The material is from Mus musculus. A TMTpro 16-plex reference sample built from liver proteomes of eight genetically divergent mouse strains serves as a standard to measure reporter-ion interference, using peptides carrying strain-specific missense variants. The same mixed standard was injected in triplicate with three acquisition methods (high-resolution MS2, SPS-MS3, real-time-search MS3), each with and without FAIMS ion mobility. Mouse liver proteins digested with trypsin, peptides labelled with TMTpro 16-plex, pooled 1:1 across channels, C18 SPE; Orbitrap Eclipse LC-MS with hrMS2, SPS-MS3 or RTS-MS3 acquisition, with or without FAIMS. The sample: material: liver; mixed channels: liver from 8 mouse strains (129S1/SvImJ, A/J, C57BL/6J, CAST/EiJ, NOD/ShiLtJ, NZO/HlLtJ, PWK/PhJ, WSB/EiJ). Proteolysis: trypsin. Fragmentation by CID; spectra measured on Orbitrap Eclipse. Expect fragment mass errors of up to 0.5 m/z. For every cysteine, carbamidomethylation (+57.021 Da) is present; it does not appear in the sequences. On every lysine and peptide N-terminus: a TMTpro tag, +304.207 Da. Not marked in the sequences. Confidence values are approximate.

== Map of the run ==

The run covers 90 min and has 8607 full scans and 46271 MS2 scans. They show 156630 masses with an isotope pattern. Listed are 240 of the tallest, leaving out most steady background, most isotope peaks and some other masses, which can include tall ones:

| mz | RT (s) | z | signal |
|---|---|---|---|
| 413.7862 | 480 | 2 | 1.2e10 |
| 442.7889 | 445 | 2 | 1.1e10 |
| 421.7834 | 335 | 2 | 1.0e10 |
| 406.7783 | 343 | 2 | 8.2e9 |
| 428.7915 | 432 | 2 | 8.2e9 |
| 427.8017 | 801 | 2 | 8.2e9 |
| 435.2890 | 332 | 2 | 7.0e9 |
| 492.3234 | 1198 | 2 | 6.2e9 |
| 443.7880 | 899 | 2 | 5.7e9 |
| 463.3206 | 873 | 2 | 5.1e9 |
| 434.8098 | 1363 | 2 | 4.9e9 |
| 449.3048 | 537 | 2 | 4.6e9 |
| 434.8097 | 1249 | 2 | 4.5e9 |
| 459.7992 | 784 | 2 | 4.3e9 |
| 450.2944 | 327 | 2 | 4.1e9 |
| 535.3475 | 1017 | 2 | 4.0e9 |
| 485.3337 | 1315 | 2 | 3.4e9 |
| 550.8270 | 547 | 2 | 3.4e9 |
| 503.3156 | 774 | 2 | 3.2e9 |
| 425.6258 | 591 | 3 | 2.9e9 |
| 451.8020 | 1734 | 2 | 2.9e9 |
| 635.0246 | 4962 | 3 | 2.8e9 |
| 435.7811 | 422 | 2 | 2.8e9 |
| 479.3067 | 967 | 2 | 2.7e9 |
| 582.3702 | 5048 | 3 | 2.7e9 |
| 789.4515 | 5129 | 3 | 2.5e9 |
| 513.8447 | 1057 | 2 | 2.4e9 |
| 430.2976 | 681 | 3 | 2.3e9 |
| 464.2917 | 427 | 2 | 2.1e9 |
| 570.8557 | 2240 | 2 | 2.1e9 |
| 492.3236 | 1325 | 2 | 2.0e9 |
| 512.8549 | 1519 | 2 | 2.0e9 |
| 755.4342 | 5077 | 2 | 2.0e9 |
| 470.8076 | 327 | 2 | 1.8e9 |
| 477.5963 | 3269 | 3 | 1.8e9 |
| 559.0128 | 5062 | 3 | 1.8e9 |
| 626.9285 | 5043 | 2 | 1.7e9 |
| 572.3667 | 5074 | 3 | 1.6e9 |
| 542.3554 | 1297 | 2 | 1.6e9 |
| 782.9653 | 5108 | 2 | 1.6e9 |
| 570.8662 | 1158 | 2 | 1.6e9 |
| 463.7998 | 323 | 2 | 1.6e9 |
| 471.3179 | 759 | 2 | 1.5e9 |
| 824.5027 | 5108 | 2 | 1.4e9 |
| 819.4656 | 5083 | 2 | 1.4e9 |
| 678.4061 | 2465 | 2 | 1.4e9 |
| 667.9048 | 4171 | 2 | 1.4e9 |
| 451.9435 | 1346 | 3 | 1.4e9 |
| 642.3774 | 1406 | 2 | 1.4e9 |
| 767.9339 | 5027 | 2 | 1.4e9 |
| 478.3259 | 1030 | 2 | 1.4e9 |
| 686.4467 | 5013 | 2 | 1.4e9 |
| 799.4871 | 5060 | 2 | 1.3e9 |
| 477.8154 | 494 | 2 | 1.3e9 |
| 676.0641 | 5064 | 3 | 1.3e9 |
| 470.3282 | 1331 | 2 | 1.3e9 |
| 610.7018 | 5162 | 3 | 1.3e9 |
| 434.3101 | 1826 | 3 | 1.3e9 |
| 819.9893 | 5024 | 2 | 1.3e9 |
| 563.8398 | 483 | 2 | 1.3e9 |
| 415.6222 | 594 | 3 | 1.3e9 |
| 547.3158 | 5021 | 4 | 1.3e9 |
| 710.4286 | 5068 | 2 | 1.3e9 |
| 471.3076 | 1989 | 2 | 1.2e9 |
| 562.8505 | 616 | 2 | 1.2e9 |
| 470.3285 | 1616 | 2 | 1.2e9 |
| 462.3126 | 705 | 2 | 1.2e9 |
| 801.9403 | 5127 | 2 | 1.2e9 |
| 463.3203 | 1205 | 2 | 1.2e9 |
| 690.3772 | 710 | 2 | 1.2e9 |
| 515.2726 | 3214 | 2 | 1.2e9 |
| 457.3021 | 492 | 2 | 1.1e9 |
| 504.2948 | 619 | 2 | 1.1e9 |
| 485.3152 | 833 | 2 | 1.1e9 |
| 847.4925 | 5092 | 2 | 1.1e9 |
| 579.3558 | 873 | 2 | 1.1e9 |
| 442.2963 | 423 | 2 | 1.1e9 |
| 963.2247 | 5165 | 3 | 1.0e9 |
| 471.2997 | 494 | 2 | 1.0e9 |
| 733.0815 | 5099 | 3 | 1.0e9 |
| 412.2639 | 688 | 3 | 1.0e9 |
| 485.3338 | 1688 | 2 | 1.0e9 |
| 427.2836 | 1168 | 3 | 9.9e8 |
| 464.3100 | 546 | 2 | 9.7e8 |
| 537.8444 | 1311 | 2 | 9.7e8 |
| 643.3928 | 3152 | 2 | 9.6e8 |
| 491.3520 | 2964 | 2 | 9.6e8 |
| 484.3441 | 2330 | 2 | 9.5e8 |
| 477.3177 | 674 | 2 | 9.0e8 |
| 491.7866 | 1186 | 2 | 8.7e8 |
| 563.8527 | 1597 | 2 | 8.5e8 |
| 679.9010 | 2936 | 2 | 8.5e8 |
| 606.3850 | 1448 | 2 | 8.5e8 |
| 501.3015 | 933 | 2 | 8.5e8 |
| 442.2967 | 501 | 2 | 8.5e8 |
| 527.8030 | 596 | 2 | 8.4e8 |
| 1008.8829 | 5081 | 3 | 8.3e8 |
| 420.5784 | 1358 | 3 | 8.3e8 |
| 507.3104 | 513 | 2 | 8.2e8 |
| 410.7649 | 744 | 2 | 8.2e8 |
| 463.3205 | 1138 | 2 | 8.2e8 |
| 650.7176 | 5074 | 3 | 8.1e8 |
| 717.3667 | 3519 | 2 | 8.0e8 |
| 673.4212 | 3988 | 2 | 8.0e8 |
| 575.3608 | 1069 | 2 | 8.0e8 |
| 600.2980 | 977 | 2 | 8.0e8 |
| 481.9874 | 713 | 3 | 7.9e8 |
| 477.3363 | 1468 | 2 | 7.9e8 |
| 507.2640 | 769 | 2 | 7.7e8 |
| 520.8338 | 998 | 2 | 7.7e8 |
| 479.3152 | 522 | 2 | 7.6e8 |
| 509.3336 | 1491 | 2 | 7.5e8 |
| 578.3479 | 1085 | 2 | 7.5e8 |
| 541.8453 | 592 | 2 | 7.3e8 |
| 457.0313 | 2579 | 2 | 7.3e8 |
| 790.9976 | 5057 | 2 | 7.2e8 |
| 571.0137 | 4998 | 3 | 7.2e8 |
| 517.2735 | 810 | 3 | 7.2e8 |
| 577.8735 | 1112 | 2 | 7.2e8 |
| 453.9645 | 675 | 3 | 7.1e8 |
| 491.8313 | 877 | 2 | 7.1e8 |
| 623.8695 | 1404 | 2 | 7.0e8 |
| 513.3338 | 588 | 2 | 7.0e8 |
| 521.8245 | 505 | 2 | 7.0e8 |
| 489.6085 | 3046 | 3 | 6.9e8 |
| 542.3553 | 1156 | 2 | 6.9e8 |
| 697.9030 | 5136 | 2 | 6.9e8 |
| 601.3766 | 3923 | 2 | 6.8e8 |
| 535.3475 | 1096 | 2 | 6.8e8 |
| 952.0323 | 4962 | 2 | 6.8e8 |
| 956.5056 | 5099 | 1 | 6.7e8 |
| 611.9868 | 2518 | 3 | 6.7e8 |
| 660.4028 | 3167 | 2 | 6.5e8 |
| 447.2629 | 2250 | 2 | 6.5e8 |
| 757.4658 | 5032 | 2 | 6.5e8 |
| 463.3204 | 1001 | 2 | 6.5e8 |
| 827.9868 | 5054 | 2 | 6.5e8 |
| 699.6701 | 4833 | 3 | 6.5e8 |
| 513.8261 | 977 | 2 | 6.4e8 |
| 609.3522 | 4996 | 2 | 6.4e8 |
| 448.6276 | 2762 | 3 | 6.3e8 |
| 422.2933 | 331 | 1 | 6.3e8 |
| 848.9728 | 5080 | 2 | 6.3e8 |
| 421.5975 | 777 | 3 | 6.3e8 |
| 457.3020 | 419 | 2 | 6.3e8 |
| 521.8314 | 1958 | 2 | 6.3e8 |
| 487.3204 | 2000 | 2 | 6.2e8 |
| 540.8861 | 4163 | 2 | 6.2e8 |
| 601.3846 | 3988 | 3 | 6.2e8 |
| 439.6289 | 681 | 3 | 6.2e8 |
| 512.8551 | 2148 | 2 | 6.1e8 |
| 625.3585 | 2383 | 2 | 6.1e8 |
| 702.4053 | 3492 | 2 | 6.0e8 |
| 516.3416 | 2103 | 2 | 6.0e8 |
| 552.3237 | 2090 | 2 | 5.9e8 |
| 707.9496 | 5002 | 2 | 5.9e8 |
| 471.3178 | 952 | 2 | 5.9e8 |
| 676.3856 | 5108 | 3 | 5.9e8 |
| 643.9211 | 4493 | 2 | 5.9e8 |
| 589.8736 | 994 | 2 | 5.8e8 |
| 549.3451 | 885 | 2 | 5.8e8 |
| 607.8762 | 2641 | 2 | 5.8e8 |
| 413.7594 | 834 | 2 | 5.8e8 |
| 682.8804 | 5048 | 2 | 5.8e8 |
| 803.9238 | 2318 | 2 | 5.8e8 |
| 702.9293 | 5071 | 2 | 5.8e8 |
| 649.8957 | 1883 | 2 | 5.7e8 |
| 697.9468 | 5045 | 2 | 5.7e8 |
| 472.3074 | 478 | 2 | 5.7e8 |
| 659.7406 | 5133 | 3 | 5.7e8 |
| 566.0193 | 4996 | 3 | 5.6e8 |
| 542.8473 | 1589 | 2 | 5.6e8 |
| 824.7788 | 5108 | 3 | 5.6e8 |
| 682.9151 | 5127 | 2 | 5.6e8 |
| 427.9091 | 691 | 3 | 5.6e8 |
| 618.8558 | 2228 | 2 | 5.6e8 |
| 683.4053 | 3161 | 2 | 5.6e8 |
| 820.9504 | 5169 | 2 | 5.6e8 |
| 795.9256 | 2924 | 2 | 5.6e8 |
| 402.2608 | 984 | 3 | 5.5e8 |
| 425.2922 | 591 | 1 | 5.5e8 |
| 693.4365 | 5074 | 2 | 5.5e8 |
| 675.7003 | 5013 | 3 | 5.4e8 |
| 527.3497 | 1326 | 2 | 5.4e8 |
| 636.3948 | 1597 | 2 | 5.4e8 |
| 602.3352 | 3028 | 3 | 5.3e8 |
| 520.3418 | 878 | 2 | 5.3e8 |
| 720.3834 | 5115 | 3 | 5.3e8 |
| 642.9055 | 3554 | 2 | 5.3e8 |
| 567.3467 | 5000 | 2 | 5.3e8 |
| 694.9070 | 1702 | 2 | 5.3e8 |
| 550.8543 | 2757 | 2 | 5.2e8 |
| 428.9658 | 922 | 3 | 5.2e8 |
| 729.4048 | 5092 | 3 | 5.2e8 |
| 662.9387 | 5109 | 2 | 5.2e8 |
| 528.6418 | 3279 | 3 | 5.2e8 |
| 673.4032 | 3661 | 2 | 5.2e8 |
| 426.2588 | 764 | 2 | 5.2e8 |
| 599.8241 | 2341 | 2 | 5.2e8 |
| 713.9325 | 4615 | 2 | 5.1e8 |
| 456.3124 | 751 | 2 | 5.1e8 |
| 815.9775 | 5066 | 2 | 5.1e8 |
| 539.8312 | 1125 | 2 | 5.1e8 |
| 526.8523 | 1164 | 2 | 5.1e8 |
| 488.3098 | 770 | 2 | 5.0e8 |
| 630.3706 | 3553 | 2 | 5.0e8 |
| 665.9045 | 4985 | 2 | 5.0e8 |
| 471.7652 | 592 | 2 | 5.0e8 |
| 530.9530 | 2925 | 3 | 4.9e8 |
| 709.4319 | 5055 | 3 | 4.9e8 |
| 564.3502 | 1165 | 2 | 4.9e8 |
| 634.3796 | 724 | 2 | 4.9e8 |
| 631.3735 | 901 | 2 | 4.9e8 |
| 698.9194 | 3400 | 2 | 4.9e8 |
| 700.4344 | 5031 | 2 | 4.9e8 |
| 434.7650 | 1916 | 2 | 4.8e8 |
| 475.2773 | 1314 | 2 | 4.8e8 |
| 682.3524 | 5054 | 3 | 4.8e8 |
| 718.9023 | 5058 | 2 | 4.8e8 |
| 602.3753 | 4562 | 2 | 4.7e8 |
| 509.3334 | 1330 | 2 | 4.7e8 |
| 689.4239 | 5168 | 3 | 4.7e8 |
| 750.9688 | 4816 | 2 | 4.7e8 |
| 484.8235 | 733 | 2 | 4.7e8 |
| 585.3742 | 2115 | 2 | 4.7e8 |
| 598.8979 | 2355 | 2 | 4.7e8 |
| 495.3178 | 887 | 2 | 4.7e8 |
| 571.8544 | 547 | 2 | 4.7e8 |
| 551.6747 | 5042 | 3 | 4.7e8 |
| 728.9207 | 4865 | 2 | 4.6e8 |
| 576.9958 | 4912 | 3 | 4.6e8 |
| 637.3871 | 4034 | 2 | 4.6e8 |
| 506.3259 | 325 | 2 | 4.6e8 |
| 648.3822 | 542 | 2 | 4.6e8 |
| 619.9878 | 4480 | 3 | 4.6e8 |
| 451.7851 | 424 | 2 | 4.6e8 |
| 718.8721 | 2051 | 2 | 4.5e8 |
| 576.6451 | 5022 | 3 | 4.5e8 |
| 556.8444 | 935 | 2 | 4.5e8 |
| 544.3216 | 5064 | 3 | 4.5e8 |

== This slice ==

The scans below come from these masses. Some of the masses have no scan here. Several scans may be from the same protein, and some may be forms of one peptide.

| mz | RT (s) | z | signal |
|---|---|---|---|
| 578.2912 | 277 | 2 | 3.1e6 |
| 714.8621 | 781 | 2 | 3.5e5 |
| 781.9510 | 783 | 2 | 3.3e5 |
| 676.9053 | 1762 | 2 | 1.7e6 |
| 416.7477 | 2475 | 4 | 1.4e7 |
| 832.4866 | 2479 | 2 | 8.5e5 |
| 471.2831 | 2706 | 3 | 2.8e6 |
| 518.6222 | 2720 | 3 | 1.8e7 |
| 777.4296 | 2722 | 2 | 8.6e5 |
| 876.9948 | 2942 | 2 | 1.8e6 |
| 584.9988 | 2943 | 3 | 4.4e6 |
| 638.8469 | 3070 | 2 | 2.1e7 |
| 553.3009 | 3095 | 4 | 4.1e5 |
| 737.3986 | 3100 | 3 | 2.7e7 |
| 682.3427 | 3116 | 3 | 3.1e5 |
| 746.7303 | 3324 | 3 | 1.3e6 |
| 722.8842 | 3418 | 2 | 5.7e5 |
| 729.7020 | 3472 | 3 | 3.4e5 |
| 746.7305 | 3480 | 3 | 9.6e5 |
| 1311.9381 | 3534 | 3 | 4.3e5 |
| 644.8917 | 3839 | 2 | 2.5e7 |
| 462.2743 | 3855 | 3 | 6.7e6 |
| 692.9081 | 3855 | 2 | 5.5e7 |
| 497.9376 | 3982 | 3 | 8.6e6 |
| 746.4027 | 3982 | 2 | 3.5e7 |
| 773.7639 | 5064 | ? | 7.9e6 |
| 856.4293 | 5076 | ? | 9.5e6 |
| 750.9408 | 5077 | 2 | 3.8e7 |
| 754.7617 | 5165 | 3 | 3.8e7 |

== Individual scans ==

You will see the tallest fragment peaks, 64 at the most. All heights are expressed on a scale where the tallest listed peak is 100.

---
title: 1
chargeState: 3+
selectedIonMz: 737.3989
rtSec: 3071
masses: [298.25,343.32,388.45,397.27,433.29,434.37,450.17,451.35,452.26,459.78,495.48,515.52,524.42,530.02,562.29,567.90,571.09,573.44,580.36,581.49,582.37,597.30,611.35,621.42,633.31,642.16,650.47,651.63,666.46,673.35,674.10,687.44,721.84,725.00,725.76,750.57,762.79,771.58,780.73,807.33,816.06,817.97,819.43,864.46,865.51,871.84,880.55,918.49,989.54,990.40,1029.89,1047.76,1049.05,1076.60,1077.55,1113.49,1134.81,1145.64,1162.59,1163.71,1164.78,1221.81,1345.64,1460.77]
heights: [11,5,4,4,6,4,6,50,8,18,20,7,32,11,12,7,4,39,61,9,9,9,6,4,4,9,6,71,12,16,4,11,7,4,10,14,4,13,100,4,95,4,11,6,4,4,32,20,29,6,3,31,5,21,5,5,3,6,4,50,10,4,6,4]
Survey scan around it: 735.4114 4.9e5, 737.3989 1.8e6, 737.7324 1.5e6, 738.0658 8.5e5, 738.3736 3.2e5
Match: EAGEQVASSPAEVAEK - 99%
Annotated peaks: {"433.29": "y1-18", "451.35": "y1", "452.26": "y1 isotope", "459.78": "b6^2+", "495.48": "b7^2+", "524.42": "y7^2+", "530.02": "b8-18^2+", "562.29": "b3", "567.90": "y8^2+", "573.44": "b9-18^2+", "580.36": "y2", "581.49": "y2 isotope", "582.37": "b9^2+", "611.35": "y9^2+", "666.46": "b11^2+", "673.35": "b4-18", "687.44": "y11-18^2+", "721.84": "b12-18^2+", "750.57": "y4", "771.58": "b13-18^2+", "780.73": "b13^2+", "816.06": "b14^2+", "819.43": "b5", "880.55": "b15^2+", "918.49": "b6", "989.54": "b7", "990.40": "b7 isotope", "1047.76": "y7", "1076.60": "b8", "1077.55": "b8 isotope", "1145.64": "b9-18", "1163.71": "b9", "1164.78": "b9 isotope", "1221.81": "y9", "1460.77": "b12"}

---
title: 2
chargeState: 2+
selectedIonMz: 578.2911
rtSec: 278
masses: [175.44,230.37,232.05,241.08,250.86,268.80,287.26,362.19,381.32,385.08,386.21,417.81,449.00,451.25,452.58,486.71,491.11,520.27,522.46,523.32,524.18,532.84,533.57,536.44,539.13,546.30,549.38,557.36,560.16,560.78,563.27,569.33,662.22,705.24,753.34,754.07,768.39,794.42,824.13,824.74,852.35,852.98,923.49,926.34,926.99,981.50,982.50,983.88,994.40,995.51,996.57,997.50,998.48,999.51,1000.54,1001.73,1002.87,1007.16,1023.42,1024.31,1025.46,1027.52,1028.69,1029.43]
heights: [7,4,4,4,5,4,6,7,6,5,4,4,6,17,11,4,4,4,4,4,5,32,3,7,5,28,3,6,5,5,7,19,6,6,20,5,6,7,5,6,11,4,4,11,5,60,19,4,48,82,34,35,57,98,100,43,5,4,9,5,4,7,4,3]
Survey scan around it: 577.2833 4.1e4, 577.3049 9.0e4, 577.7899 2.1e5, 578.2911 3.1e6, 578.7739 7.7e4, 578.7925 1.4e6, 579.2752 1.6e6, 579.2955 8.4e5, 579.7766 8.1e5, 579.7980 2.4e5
Match: GSSGCVER - 85%
Annotated peaks: {"362.19": "b1", "536.44": "b3", "546.30": "y4-17", "563.27": "y4", "569.33": "precursor-18^2+", "753.34": "b5", "794.42": "y7", "852.35": "b6", "981.50": "b7", "982.50": "b7 isotope"}

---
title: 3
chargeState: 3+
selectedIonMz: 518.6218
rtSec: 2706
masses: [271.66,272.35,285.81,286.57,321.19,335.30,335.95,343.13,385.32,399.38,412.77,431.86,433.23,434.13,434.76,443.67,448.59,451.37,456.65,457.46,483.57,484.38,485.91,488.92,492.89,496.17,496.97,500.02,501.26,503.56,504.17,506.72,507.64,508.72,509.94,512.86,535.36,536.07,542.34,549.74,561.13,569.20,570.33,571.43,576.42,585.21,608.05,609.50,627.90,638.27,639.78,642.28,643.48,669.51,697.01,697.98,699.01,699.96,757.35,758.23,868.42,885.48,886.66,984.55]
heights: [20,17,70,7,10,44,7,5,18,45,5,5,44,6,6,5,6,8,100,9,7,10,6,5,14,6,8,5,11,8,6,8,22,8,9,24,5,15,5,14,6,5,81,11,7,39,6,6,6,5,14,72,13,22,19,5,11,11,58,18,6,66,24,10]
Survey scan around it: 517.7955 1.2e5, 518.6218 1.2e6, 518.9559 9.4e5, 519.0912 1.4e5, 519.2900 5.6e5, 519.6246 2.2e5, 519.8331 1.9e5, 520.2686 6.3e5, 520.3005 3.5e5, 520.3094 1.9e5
Match: QHVQDWAIPR - 99%
Annotated peaks: {"272.35": "y2", "285.81": "b2^2+", "335.30": "b3^2+", "385.32": "y3", "399.38": "b4^2+", "433.23": "b1", "434.13": "b1 isotope", "456.65": "b5^2+", "492.89": "y8^2+", "512.86": "precursor-18^3+", "542.34": "a2", "549.74": "b6^2+", "570.33": "b2", "571.43": "b2 isotope", "585.21": "b7^2+", "642.28": "y5 or b8^2+", "669.51": "b3", "757.35": "y6", "758.23": "y6 isotope", "885.48": "y7", "886.66": "y7 isotope", "984.55": "y8"}

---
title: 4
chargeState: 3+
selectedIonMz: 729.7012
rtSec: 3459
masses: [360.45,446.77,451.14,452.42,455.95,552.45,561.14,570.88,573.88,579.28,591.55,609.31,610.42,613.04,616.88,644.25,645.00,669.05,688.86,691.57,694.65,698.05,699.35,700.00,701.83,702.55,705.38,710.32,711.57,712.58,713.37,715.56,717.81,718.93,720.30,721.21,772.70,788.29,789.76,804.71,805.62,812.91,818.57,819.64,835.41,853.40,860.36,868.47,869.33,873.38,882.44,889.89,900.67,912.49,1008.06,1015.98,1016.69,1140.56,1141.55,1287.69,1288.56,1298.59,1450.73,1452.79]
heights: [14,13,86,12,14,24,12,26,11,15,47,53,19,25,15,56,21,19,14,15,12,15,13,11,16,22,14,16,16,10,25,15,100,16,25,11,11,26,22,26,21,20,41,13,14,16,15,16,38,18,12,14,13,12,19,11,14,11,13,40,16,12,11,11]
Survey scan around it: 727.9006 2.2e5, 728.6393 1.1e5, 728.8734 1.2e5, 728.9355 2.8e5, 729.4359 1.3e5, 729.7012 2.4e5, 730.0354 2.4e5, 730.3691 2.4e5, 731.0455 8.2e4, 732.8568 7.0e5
Match: M(ox)GSQSVDDFYQGTK - 99%
Annotated peaks: {"451.14": "y1", "452.42": "b1", "552.45": "y2", "570.88": "b8^2+", "609.31": "y3", "610.42": "y3 isotope", "644.25": "b9^2+", "688.86": "y9^2+", "789.76": "b11^2+", "818.57": "b12^2+", "868.47": "y13^2+", "869.33": "b13^2+", "882.44": "y5-18 or a6", "900.67": "y5", "1140.56": "b8", "1287.69": "b9", "1288.56": "b9 isotope", "1450.73": "b10"}

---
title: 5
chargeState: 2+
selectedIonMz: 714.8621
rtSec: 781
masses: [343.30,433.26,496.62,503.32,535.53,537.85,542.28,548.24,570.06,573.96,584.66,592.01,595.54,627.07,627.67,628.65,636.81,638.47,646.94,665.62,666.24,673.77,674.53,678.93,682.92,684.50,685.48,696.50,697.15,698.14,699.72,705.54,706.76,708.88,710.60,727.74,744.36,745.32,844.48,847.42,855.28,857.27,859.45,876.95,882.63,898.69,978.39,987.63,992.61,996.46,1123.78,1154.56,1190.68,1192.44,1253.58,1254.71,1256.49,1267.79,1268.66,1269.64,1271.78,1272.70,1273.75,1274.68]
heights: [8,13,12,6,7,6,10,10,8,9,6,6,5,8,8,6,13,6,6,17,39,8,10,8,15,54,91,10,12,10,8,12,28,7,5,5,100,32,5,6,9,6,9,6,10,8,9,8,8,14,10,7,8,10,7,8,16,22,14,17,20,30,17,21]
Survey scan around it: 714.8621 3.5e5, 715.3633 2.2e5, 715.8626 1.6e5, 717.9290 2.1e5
Match: QHDLGHMMR - 99%
Annotated peaks: {"433.26": "b1", "542.28": "a2", "685.48": "b3", "744.36": "y6", "745.32": "y6 isotope", "855.28": "b5", "859.45": "y7", "978.39": "y8-18", "992.61": "b6", "996.46": "y8", "1254.71": "b8"}

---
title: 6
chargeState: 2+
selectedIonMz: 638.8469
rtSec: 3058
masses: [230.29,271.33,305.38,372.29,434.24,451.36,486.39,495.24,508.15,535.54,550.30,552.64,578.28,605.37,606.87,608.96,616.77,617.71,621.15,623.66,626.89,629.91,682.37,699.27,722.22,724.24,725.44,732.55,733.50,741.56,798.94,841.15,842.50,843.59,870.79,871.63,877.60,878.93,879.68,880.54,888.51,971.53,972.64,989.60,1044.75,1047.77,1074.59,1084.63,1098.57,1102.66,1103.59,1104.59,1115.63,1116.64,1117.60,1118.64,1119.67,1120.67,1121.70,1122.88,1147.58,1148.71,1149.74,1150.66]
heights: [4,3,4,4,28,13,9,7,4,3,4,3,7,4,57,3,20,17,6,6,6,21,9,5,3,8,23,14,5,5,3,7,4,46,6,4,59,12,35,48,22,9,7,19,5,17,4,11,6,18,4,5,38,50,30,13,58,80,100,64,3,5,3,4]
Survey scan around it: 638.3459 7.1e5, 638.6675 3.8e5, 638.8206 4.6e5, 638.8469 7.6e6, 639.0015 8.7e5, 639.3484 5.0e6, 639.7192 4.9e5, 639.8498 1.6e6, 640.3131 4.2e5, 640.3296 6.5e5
Match: EGSFYTLR - 99%
Annotated peaks: {"271.33": "y2-17", "372.29": "y3-17", "434.24": "b1", "550.30": "a3", "578.28": "b3", "629.91": "precursor-18^2+", "682.37": "y5-17", "725.44": "b4", "843.59": "y7", "888.51": "b5", "971.53": "b6-18", "972.64": "b6-18 isotope", "989.60": "b6", "1084.63": "b7-18", "1102.66": "b7", "1103.59": "b7 isotope"}

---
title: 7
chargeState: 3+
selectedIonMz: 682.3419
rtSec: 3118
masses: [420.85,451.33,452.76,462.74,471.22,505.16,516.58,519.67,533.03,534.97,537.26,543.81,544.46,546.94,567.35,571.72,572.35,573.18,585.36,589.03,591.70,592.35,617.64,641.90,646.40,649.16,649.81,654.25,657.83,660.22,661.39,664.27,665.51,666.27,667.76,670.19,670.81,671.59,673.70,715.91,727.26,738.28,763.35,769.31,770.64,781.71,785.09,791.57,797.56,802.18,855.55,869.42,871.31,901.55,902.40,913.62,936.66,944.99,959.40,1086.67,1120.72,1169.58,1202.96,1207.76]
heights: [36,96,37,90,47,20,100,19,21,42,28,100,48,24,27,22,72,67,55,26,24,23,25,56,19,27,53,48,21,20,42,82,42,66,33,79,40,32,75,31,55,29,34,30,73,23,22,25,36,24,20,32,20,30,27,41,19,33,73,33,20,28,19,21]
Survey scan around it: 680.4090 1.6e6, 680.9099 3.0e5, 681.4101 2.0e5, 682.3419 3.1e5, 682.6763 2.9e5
Match: YSSDTTPLLNGSSQDR - 90%
Annotated peaks: {"505.16": "y4", "537.26": "b2-18", "543.81": "y10^2+", "585.36": "b8^2+", "592.35": "y5", "641.90": "b9^2+", "649.16": "y6", "727.26": "b11^2+", "763.35": "y7", "959.40": "b6", "1086.67": "y10", "1169.58": "b8"}

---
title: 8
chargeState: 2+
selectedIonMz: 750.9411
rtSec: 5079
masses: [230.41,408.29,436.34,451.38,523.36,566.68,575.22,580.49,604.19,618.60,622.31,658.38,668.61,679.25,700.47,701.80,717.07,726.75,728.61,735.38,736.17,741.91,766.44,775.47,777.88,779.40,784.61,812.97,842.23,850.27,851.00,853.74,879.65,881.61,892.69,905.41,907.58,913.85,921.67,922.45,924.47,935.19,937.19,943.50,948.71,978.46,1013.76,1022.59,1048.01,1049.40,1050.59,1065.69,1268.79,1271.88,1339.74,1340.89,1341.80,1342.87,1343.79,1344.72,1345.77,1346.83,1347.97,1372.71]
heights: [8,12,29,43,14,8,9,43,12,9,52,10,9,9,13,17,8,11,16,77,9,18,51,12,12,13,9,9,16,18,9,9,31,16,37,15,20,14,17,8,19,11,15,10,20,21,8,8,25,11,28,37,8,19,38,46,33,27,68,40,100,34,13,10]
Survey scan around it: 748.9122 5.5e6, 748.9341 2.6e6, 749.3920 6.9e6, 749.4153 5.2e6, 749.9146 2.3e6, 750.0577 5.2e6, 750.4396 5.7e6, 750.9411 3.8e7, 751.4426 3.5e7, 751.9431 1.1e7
Match: MSVIWEK - 99%
Annotated peaks: {"408.29": "a1", "436.34": "b1", "451.38": "y1", "523.36": "b2", "580.49": "y2", "622.31": "b3", "735.38": "b4", "741.91": "precursor-18^2+", "766.44": "y3", "879.65": "y4", "921.67": "b5", "978.46": "y5", "1050.59": "b6", "1065.69": "y6"}

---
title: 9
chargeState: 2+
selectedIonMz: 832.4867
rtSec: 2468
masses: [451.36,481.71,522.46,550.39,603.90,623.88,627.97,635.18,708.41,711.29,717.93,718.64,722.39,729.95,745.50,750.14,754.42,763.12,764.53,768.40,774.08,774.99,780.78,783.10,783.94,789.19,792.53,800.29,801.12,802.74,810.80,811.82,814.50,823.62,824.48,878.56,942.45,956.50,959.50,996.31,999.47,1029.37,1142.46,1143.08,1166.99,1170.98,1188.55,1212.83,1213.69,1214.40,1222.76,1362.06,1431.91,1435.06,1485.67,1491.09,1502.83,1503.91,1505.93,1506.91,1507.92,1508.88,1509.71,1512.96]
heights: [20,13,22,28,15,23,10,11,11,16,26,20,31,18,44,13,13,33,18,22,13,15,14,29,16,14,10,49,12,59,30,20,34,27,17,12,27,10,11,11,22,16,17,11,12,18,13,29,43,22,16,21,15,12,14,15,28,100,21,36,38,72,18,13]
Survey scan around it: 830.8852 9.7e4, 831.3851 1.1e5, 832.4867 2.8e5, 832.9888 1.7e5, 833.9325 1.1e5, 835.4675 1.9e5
Match: FGGRPHWAK - 95%
Annotated peaks: {"451.36": "y1", "522.46": "y2", "708.41": "y3", "722.39": "b4", "823.62": "precursor-18^2+", "942.45": "y5", "956.50": "b6", "1142.46": "b7", "1212.83": "y8", "1213.69": "b8"}

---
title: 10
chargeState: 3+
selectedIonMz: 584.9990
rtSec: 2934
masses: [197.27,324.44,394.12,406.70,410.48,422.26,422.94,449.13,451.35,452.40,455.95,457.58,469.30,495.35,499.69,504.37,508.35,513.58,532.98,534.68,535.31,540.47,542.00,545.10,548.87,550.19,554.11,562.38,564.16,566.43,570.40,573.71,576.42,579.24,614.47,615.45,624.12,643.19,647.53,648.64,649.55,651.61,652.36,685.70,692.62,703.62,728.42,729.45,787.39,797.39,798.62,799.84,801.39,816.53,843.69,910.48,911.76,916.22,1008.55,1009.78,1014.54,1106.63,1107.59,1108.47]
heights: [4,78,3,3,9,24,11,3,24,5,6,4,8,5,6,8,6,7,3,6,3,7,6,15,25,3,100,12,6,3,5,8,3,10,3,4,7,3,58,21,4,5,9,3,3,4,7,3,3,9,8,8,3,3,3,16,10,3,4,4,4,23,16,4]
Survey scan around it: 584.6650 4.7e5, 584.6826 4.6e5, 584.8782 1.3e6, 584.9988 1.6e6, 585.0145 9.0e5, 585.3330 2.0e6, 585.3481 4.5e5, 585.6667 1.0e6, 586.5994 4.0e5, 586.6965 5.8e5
Match: DQTCTPVPVK - 95%
Annotated peaks: {"324.44": "y3^2+", "422.26": "y5^2+", "451.35": "y1", "452.40": "y1 isotope", "455.95": "b5^2+", "504.37": "b6^2+", "545.10": "b7-18^2+", "554.11": "b7^2+", "579.24": "precursor-18^3+", "647.53": "y3", "648.64": "y3 isotope", "843.69": "y5", "910.48": "b5", "1106.63": "b7", "1107.59": "b7 isotope"}

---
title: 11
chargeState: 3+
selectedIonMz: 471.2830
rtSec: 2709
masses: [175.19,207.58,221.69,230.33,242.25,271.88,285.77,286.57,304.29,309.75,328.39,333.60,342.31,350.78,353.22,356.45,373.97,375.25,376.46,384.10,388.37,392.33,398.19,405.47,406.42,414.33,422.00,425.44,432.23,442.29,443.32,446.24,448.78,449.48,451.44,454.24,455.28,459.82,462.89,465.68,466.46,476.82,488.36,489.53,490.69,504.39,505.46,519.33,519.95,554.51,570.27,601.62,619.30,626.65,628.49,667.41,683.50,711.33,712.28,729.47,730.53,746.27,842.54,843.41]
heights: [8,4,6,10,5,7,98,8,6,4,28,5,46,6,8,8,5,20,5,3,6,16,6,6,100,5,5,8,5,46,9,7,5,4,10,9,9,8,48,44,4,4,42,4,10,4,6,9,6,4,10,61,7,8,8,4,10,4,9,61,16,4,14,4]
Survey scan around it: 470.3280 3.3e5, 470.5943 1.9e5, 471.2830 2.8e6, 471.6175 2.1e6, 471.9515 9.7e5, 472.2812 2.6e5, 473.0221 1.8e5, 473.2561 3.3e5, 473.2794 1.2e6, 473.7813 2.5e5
Match: HQLQLLAER - 99%
Annotated peaks: {"175.19": "y1", "221.69": "b1^2+", "285.77": "b2^2+", "304.29": "y2", "342.31": "b3^2+", "375.25": "y3", "406.42": "b4^2+", "414.33": "a1", "422.00": "y7^2+", "442.29": "b1", "443.32": "b1 isotope", "462.89": "b5^2+", "465.68": "precursor-18^3+", "488.36": "y4", "489.53": "y4 isotope", "519.33": "b6^2+", "570.27": "b2", "683.50": "b3", "729.47": "y6", "730.53": "y6 isotope", "842.54": "y7", "843.41": "y7 isotope"}

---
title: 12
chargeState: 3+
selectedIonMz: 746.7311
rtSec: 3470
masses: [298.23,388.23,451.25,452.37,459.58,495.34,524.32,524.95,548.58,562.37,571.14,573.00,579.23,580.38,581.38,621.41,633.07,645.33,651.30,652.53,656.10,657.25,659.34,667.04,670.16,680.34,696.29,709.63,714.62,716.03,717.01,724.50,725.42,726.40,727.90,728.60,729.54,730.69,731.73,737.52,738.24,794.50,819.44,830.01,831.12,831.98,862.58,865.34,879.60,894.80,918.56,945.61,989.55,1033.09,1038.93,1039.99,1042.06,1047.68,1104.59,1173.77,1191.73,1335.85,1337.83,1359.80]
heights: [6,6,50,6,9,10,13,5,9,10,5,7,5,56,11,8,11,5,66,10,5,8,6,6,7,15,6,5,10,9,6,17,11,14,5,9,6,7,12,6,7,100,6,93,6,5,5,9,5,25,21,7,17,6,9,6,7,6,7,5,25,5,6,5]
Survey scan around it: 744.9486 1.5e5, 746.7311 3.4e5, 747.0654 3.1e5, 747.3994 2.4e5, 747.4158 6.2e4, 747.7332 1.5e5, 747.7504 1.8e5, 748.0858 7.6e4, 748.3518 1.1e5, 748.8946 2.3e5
Compared with scan 1, the neutral mass is about 28.00 Da heavier. Recurring here: scan 1's b5, b6, b7, b7^2+, y1, y2, y7 and y7^2+. Moved by the same mass, divided by the ion's charge: that scan's b8 to 1104.59, b9 to 1191.73, b11^2+ to 680.34, b13^2+ to 794.50, b14^2+ to 830.01.
Match: EAGEQVAS(fo)SPAEVAEK - 65% / EAGEQVASS(fo)PAEVAEK - 25%
The site of the modification is ambiguous.
Annotated peaks (best match): {"451.25": "y1", "452.37": "y1 isotope", "495.34": "b7^2+", "524.32": "y7^2+", "562.37": "b3", "580.38": "y2", "581.38": "y2 isotope", "651.30": "y3", "680.34": "b11^2+", "794.50": "b13^2+", "819.44": "b5", "830.01": "b14^2+", "862.58": "y5-17", "879.60": "y5", "918.56": "b6", "989.55": "b7", "1047.68": "y7", "1104.59": "b8", "1191.73": "b9", "1359.80": "b11"}

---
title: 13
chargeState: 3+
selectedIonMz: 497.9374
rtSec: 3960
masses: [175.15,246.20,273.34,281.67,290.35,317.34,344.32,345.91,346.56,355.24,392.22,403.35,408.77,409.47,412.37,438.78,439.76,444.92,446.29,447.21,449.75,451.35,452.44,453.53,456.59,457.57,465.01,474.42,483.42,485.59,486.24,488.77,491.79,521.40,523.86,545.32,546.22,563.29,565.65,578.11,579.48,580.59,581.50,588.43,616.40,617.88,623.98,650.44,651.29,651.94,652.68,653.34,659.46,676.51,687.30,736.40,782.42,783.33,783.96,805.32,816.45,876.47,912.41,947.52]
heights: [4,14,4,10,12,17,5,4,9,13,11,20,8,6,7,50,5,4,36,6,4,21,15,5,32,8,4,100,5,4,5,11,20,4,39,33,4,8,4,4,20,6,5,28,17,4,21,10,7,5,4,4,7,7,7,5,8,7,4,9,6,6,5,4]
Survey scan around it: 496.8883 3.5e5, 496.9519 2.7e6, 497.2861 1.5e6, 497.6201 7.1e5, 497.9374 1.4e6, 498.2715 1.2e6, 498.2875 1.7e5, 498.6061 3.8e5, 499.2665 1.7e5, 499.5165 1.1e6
Match: EEIEAAVEAAR - 99%
Annotated peaks: {"175.15": "y1", "246.20": "y2", "273.34": "y5^2+", "317.34": "y3", "344.32": "y7^2+", "403.35": "b4^2+", "408.77": "y8^2+", "438.78": "b5^2+", "446.29": "y4", "447.21": "y4 isotope", "474.42": "b6^2+", "523.86": "b7^2+", "545.32": "y5", "546.22": "y5 isotope", "563.29": "b2", "579.48": "b8-18^2+", "588.43": "b8^2+", "616.40": "y6", "623.98": "b9^2+", "650.44": "b10-18^2+", "676.51": "b3", "805.32": "b4", "816.45": "y8", "876.47": "b5", "947.52": "b6"}

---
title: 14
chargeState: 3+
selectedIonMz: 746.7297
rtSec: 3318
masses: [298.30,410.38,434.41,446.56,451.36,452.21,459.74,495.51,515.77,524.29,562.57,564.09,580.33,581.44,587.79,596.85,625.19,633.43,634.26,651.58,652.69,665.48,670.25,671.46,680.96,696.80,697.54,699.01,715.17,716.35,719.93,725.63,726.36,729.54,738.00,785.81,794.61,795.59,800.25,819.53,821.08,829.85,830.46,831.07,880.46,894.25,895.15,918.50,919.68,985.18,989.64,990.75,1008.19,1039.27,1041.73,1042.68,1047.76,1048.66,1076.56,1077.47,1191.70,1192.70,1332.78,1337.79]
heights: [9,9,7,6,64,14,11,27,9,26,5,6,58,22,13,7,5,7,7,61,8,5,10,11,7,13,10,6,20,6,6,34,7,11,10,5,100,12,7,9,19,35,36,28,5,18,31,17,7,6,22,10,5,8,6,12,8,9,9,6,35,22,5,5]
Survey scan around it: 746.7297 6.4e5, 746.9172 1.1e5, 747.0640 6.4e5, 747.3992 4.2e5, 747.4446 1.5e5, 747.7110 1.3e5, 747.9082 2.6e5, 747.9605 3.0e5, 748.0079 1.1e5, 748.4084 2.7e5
Relative to scan 1, this peptide measures about 27.99 Da heavier. The peaks in common include scan 1's b6, b7, b7^2+, b8, y1, y2, y7 and y7^2+. Moved by the same mass, divided by the ion's charge: that scan's b9 to 1191.70, b13^2+ to 794.61, b14^2+ to 829.85.
Match: EAGEQVASS(fo)PAEVAEK - 80% / EAGEQVAS(fo)SPAEVAEK - 5%
The site of the modification is ambiguous.
Annotated peaks (best match): {"410.38": "b5^2+", "451.36": "y1", "452.21": "y1 isotope", "495.51": "b7^2+", "524.29": "y7^2+", "580.33": "y2", "581.44": "y2 isotope", "633.43": "y3-18", "651.58": "y3", "652.69": "y3 isotope", "671.46": "b11-18^2+", "794.61": "b13^2+", "819.53": "b5", "821.08": "b14-18^2+", "829.85": "b14^2+", "894.25": "y15-18^2+ or b15^2+", "918.50": "b6", "919.68": "b6 isotope", "989.64": "b7", "990.75": "b7 isotope", "1047.76": "y7", "1076.56": "b8", "1077.47": "b8 isotope", "1191.70": "b9", "1192.70": "b9 isotope"}

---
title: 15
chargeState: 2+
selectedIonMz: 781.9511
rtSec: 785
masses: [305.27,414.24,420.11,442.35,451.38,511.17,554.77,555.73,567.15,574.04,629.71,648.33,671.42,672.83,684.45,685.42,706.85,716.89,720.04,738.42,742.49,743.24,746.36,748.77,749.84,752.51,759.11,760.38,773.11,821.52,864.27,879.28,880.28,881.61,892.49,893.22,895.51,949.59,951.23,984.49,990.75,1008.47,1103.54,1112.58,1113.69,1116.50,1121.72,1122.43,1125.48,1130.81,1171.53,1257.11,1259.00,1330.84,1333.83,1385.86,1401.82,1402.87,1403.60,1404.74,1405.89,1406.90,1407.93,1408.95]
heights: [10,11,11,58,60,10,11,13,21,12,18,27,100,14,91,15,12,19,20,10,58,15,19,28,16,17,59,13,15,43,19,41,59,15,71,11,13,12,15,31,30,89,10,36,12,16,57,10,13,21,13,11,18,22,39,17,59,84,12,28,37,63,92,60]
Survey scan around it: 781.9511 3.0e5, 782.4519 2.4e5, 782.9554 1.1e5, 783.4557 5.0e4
Match: HLEHAGYK - 99%
Annotated peaks: {"414.24": "a1", "442.35": "b1", "451.38": "y1", "671.42": "y3", "684.45": "b3", "685.42": "b3 isotope", "742.49": "y4", "773.11": "precursor-18^2+", "821.52": "b4", "892.49": "b5", "949.59": "b6", "1008.47": "y6", "1112.58": "b7", "1113.69": "b7 isotope", "1121.72": "y7"}

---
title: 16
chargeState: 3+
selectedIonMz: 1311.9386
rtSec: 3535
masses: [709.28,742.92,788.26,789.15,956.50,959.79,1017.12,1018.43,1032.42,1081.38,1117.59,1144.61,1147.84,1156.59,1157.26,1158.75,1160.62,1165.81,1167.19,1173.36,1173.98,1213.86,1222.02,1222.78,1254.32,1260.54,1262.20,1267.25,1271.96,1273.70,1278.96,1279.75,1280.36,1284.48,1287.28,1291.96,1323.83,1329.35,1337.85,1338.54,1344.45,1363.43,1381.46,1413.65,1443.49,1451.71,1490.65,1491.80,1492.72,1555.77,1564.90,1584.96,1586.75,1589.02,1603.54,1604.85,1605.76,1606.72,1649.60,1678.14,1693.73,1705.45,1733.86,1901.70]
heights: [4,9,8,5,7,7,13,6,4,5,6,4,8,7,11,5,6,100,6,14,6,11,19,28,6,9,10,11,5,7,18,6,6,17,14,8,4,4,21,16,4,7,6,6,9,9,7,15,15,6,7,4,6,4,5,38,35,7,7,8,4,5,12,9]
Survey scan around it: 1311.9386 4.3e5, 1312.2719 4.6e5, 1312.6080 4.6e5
Match: QADVADQQTTELPAENGETENQSPAS(ph)EEEK - 70% / QADVADQQTTELPAENGETENQS(ph)PASEEEK - 15%
The site of the modification is ambiguous.
Annotated peaks (best match): {"709.28": "y3", "1017.12": "y15^2+", "1081.38": "y16^2+", "1160.62": "b8", "1165.81": "y18^2+", "1173.36": "y7 or y19-98^2+", "1222.02": "y19^2+", "1260.54": "y8", "1273.70": "b21^2+", "1337.85": "b22^2+", "1338.54": "y22-98^2+", "1451.71": "y23^2+", "1491.80": "b11", "1492.72": "b11 isotope", "1586.75": "b12-18", "1604.85": "b12", "1605.76": "b12 isotope", "1901.70": "y14-17 or b15"}

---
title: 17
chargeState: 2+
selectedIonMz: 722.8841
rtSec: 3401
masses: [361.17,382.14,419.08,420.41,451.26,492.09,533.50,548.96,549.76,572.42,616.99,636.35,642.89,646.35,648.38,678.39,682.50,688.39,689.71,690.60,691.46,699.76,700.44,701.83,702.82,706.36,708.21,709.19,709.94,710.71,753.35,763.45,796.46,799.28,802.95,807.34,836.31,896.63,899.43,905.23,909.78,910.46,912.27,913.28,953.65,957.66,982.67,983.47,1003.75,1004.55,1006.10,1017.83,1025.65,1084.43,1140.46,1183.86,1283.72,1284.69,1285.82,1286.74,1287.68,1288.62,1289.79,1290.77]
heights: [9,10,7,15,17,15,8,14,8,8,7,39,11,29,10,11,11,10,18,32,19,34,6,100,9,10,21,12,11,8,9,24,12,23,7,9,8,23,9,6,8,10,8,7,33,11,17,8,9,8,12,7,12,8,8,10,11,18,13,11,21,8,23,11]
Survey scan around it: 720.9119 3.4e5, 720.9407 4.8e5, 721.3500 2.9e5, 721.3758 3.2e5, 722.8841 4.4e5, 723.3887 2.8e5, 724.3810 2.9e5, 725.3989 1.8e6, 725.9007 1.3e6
Match: DLLPPEDAS(fo)R - 85%
Annotated peaks: {"361.17": "y3", "420.41": "b1", "533.50": "b2", "646.35": "b3", "799.28": "y7", "912.27": "y8", "1025.65": "y9", "1084.43": "b7"}

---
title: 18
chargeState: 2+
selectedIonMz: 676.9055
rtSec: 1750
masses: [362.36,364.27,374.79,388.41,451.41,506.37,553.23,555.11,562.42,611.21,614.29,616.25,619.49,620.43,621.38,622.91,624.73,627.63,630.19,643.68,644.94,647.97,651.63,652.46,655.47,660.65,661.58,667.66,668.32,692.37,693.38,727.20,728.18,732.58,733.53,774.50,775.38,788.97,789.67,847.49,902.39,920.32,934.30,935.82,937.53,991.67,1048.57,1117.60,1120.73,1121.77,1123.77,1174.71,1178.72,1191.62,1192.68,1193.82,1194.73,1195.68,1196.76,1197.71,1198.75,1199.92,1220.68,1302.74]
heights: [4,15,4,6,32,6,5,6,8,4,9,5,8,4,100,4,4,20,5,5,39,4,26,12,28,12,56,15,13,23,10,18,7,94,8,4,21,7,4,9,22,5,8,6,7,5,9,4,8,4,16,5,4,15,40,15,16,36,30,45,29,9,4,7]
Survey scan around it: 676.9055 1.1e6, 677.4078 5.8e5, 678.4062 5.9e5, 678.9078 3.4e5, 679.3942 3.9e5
Match: GGSDAPLK - 99%
Annotated peaks: {"362.36": "b1", "451.41": "y1", "506.37": "b3", "621.38": "b4", "661.58": "y3", "692.37": "b5", "693.38": "b5 isotope", "732.58": "y4", "733.53": "y4 isotope", "847.49": "y5", "991.67": "y7"}

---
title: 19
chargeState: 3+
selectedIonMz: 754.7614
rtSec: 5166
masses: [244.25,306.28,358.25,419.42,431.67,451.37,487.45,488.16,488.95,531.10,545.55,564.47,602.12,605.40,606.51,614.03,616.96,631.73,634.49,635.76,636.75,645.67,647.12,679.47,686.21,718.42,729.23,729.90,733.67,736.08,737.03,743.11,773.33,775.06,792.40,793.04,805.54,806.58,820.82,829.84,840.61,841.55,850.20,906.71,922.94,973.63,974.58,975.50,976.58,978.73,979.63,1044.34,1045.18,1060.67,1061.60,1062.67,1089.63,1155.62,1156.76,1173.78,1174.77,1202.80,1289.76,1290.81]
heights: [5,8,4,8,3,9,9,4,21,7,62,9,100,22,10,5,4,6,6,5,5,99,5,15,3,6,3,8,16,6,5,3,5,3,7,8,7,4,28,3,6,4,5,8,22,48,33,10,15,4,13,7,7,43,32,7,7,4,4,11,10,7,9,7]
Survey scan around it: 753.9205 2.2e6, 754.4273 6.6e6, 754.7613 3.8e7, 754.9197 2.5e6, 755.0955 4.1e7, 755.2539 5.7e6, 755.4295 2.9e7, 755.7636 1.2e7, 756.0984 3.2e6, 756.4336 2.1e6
Match: EVTVQDLLSPASIWLMR - 90%
Annotated peaks: {"306.28": "y2", "419.42": "y3", "487.45": "y8^2+", "488.95": "b6^2+", "531.10": "y9^2+", "545.55": "b7^2+", "602.12": "b8^2+", "605.40": "y4", "634.49": "b3", "645.67": "b9^2+", "718.42": "y5", "729.90": "b11^2+", "733.67": "b4", "805.54": "y6", "806.58": "y6 isotope", "820.82": "b13-18^2+", "922.94": "b14^2+", "973.63": "y8", "974.58": "y8 isotope", "976.58": "b6", "1060.67": "y9", "1061.60": "y9 isotope", "1089.63": "b7", "1173.78": "y10", "1174.77": "y10 isotope", "1202.80": "b8", "1289.76": "b9", "1290.81": "b9 isotope"}

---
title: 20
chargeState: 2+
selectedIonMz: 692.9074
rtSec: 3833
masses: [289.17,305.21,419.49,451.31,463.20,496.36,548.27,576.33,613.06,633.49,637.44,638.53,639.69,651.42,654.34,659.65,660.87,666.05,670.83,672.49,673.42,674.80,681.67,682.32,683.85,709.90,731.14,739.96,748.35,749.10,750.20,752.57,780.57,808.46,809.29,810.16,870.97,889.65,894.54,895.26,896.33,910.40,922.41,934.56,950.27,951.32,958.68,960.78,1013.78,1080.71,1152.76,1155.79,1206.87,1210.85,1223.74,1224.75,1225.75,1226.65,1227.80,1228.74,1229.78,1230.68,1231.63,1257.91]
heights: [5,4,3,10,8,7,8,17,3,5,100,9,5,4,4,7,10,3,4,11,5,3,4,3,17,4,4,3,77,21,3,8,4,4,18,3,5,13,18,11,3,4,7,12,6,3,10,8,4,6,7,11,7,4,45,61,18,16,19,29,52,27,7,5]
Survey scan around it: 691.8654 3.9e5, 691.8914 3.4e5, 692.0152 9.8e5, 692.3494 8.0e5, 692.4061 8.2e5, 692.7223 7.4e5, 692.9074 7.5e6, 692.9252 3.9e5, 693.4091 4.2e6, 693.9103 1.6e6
Match: GTIGDWK - 85% / GITGDWK - 5%
Different peptides fit this precursor.
Annotated peaks (best match): {"451.31": "y1", "463.20": "b2", "548.27": "a3", "576.33": "b3", "633.49": "b4", "637.44": "y2", "638.53": "y2 isotope", "683.85": "precursor-18^2+", "748.35": "b5", "752.57": "y3", "809.29": "y4", "810.16": "y4 isotope", "922.41": "y5", "934.56": "b6"}

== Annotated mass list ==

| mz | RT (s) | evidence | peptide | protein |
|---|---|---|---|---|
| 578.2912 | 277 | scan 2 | GSSGCVER | Qars1 |
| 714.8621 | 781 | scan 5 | QHDLGHMMR | Fn1 |
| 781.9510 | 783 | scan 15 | HLEHAGYK | Pmm2 |
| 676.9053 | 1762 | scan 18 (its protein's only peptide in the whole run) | GGSDAPLK | Idnk (rests on one peptide) |
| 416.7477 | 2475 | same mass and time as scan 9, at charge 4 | FGGRPHWAK | Gulo |
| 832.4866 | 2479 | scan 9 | FGGRPHWAK | Gulo |
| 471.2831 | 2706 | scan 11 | HQLQLLAER | Qars1 |
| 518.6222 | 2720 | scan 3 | QHVQDWAIPR | Gulo |
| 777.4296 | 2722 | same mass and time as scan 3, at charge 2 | QHVQDWAIPR | Gulo |
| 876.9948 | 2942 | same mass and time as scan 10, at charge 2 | DQTCTPVPVK | Dpys |
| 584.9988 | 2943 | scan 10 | DQTCTPVPVK | Dpys |
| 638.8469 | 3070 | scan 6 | EGSFYTLR | Ugt1a1 |
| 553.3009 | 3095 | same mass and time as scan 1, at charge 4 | EAGEQVASSPAEVAEK | Hibadh |
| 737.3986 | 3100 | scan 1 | EAGEQVASSPAEVAEK | Hibadh |
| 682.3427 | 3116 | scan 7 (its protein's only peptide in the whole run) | YSSDTTPLLNGSSQDR | Gosr1 (rests on one peptide) |
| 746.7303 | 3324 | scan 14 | EAGEQVASS(fo)PAEVAEK (site uncertain) | Hibadh |
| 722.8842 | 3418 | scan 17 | DLLPPEDAS(fo)R | Dpys |
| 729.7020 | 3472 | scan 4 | M(ox)GSQSVDDFYQGTK | Dpys |
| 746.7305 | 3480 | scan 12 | EAGEQVAS(fo)SPAEVAEK (site uncertain) | Hibadh |
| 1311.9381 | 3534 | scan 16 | QADVADQQTTELPAENGETENQSPAS(ph)EEEK (site uncertain) | Hmgn1 |
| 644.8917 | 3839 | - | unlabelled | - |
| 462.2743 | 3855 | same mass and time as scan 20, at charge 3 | GTIGDWK | Sult1a1 (or a close relative) |
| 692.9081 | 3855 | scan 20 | GTIGDWK | Sult1a1 (or a close relative) |
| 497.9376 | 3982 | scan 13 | EEIEAAVEAAR | Aldh8a1 |
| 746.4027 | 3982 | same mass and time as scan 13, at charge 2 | EEIEAAVEAAR | Aldh8a1 |
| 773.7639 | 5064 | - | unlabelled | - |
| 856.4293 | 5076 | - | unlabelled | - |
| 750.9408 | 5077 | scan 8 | MSVIWEK | Dpys |
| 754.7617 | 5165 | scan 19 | EVTVQDLLSPASIWLMR | Ugt1a1 |

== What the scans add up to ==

- Scans 2 and 11: 2 peptides of Glutamine--tRNA ligase (Qars1, Q8BML9). These scans cover residues 133-141 and 653-660 of its 775 residues.
- Scans 3 and 9: 2 peptides of L-gulonolactone oxidase (Gulo, P58710). These scans cover residues 304-313 and 390-398 of its 440 residues.
- Scans 4, 8, 10 and 17: 4 peptides of Dihydropyrimidinase (Dpys, Q9EQF5). These scans cover residues 38-47, 75-88, 356-362 and 480-489 of its 519 residues.
- Scans 6 and 19: 2 peptides of UDP-glucuronosyltransferase 1A1 (Ugt1a1, Q63886). These scans cover residues 72-79 and 243-259 of its 535 residues.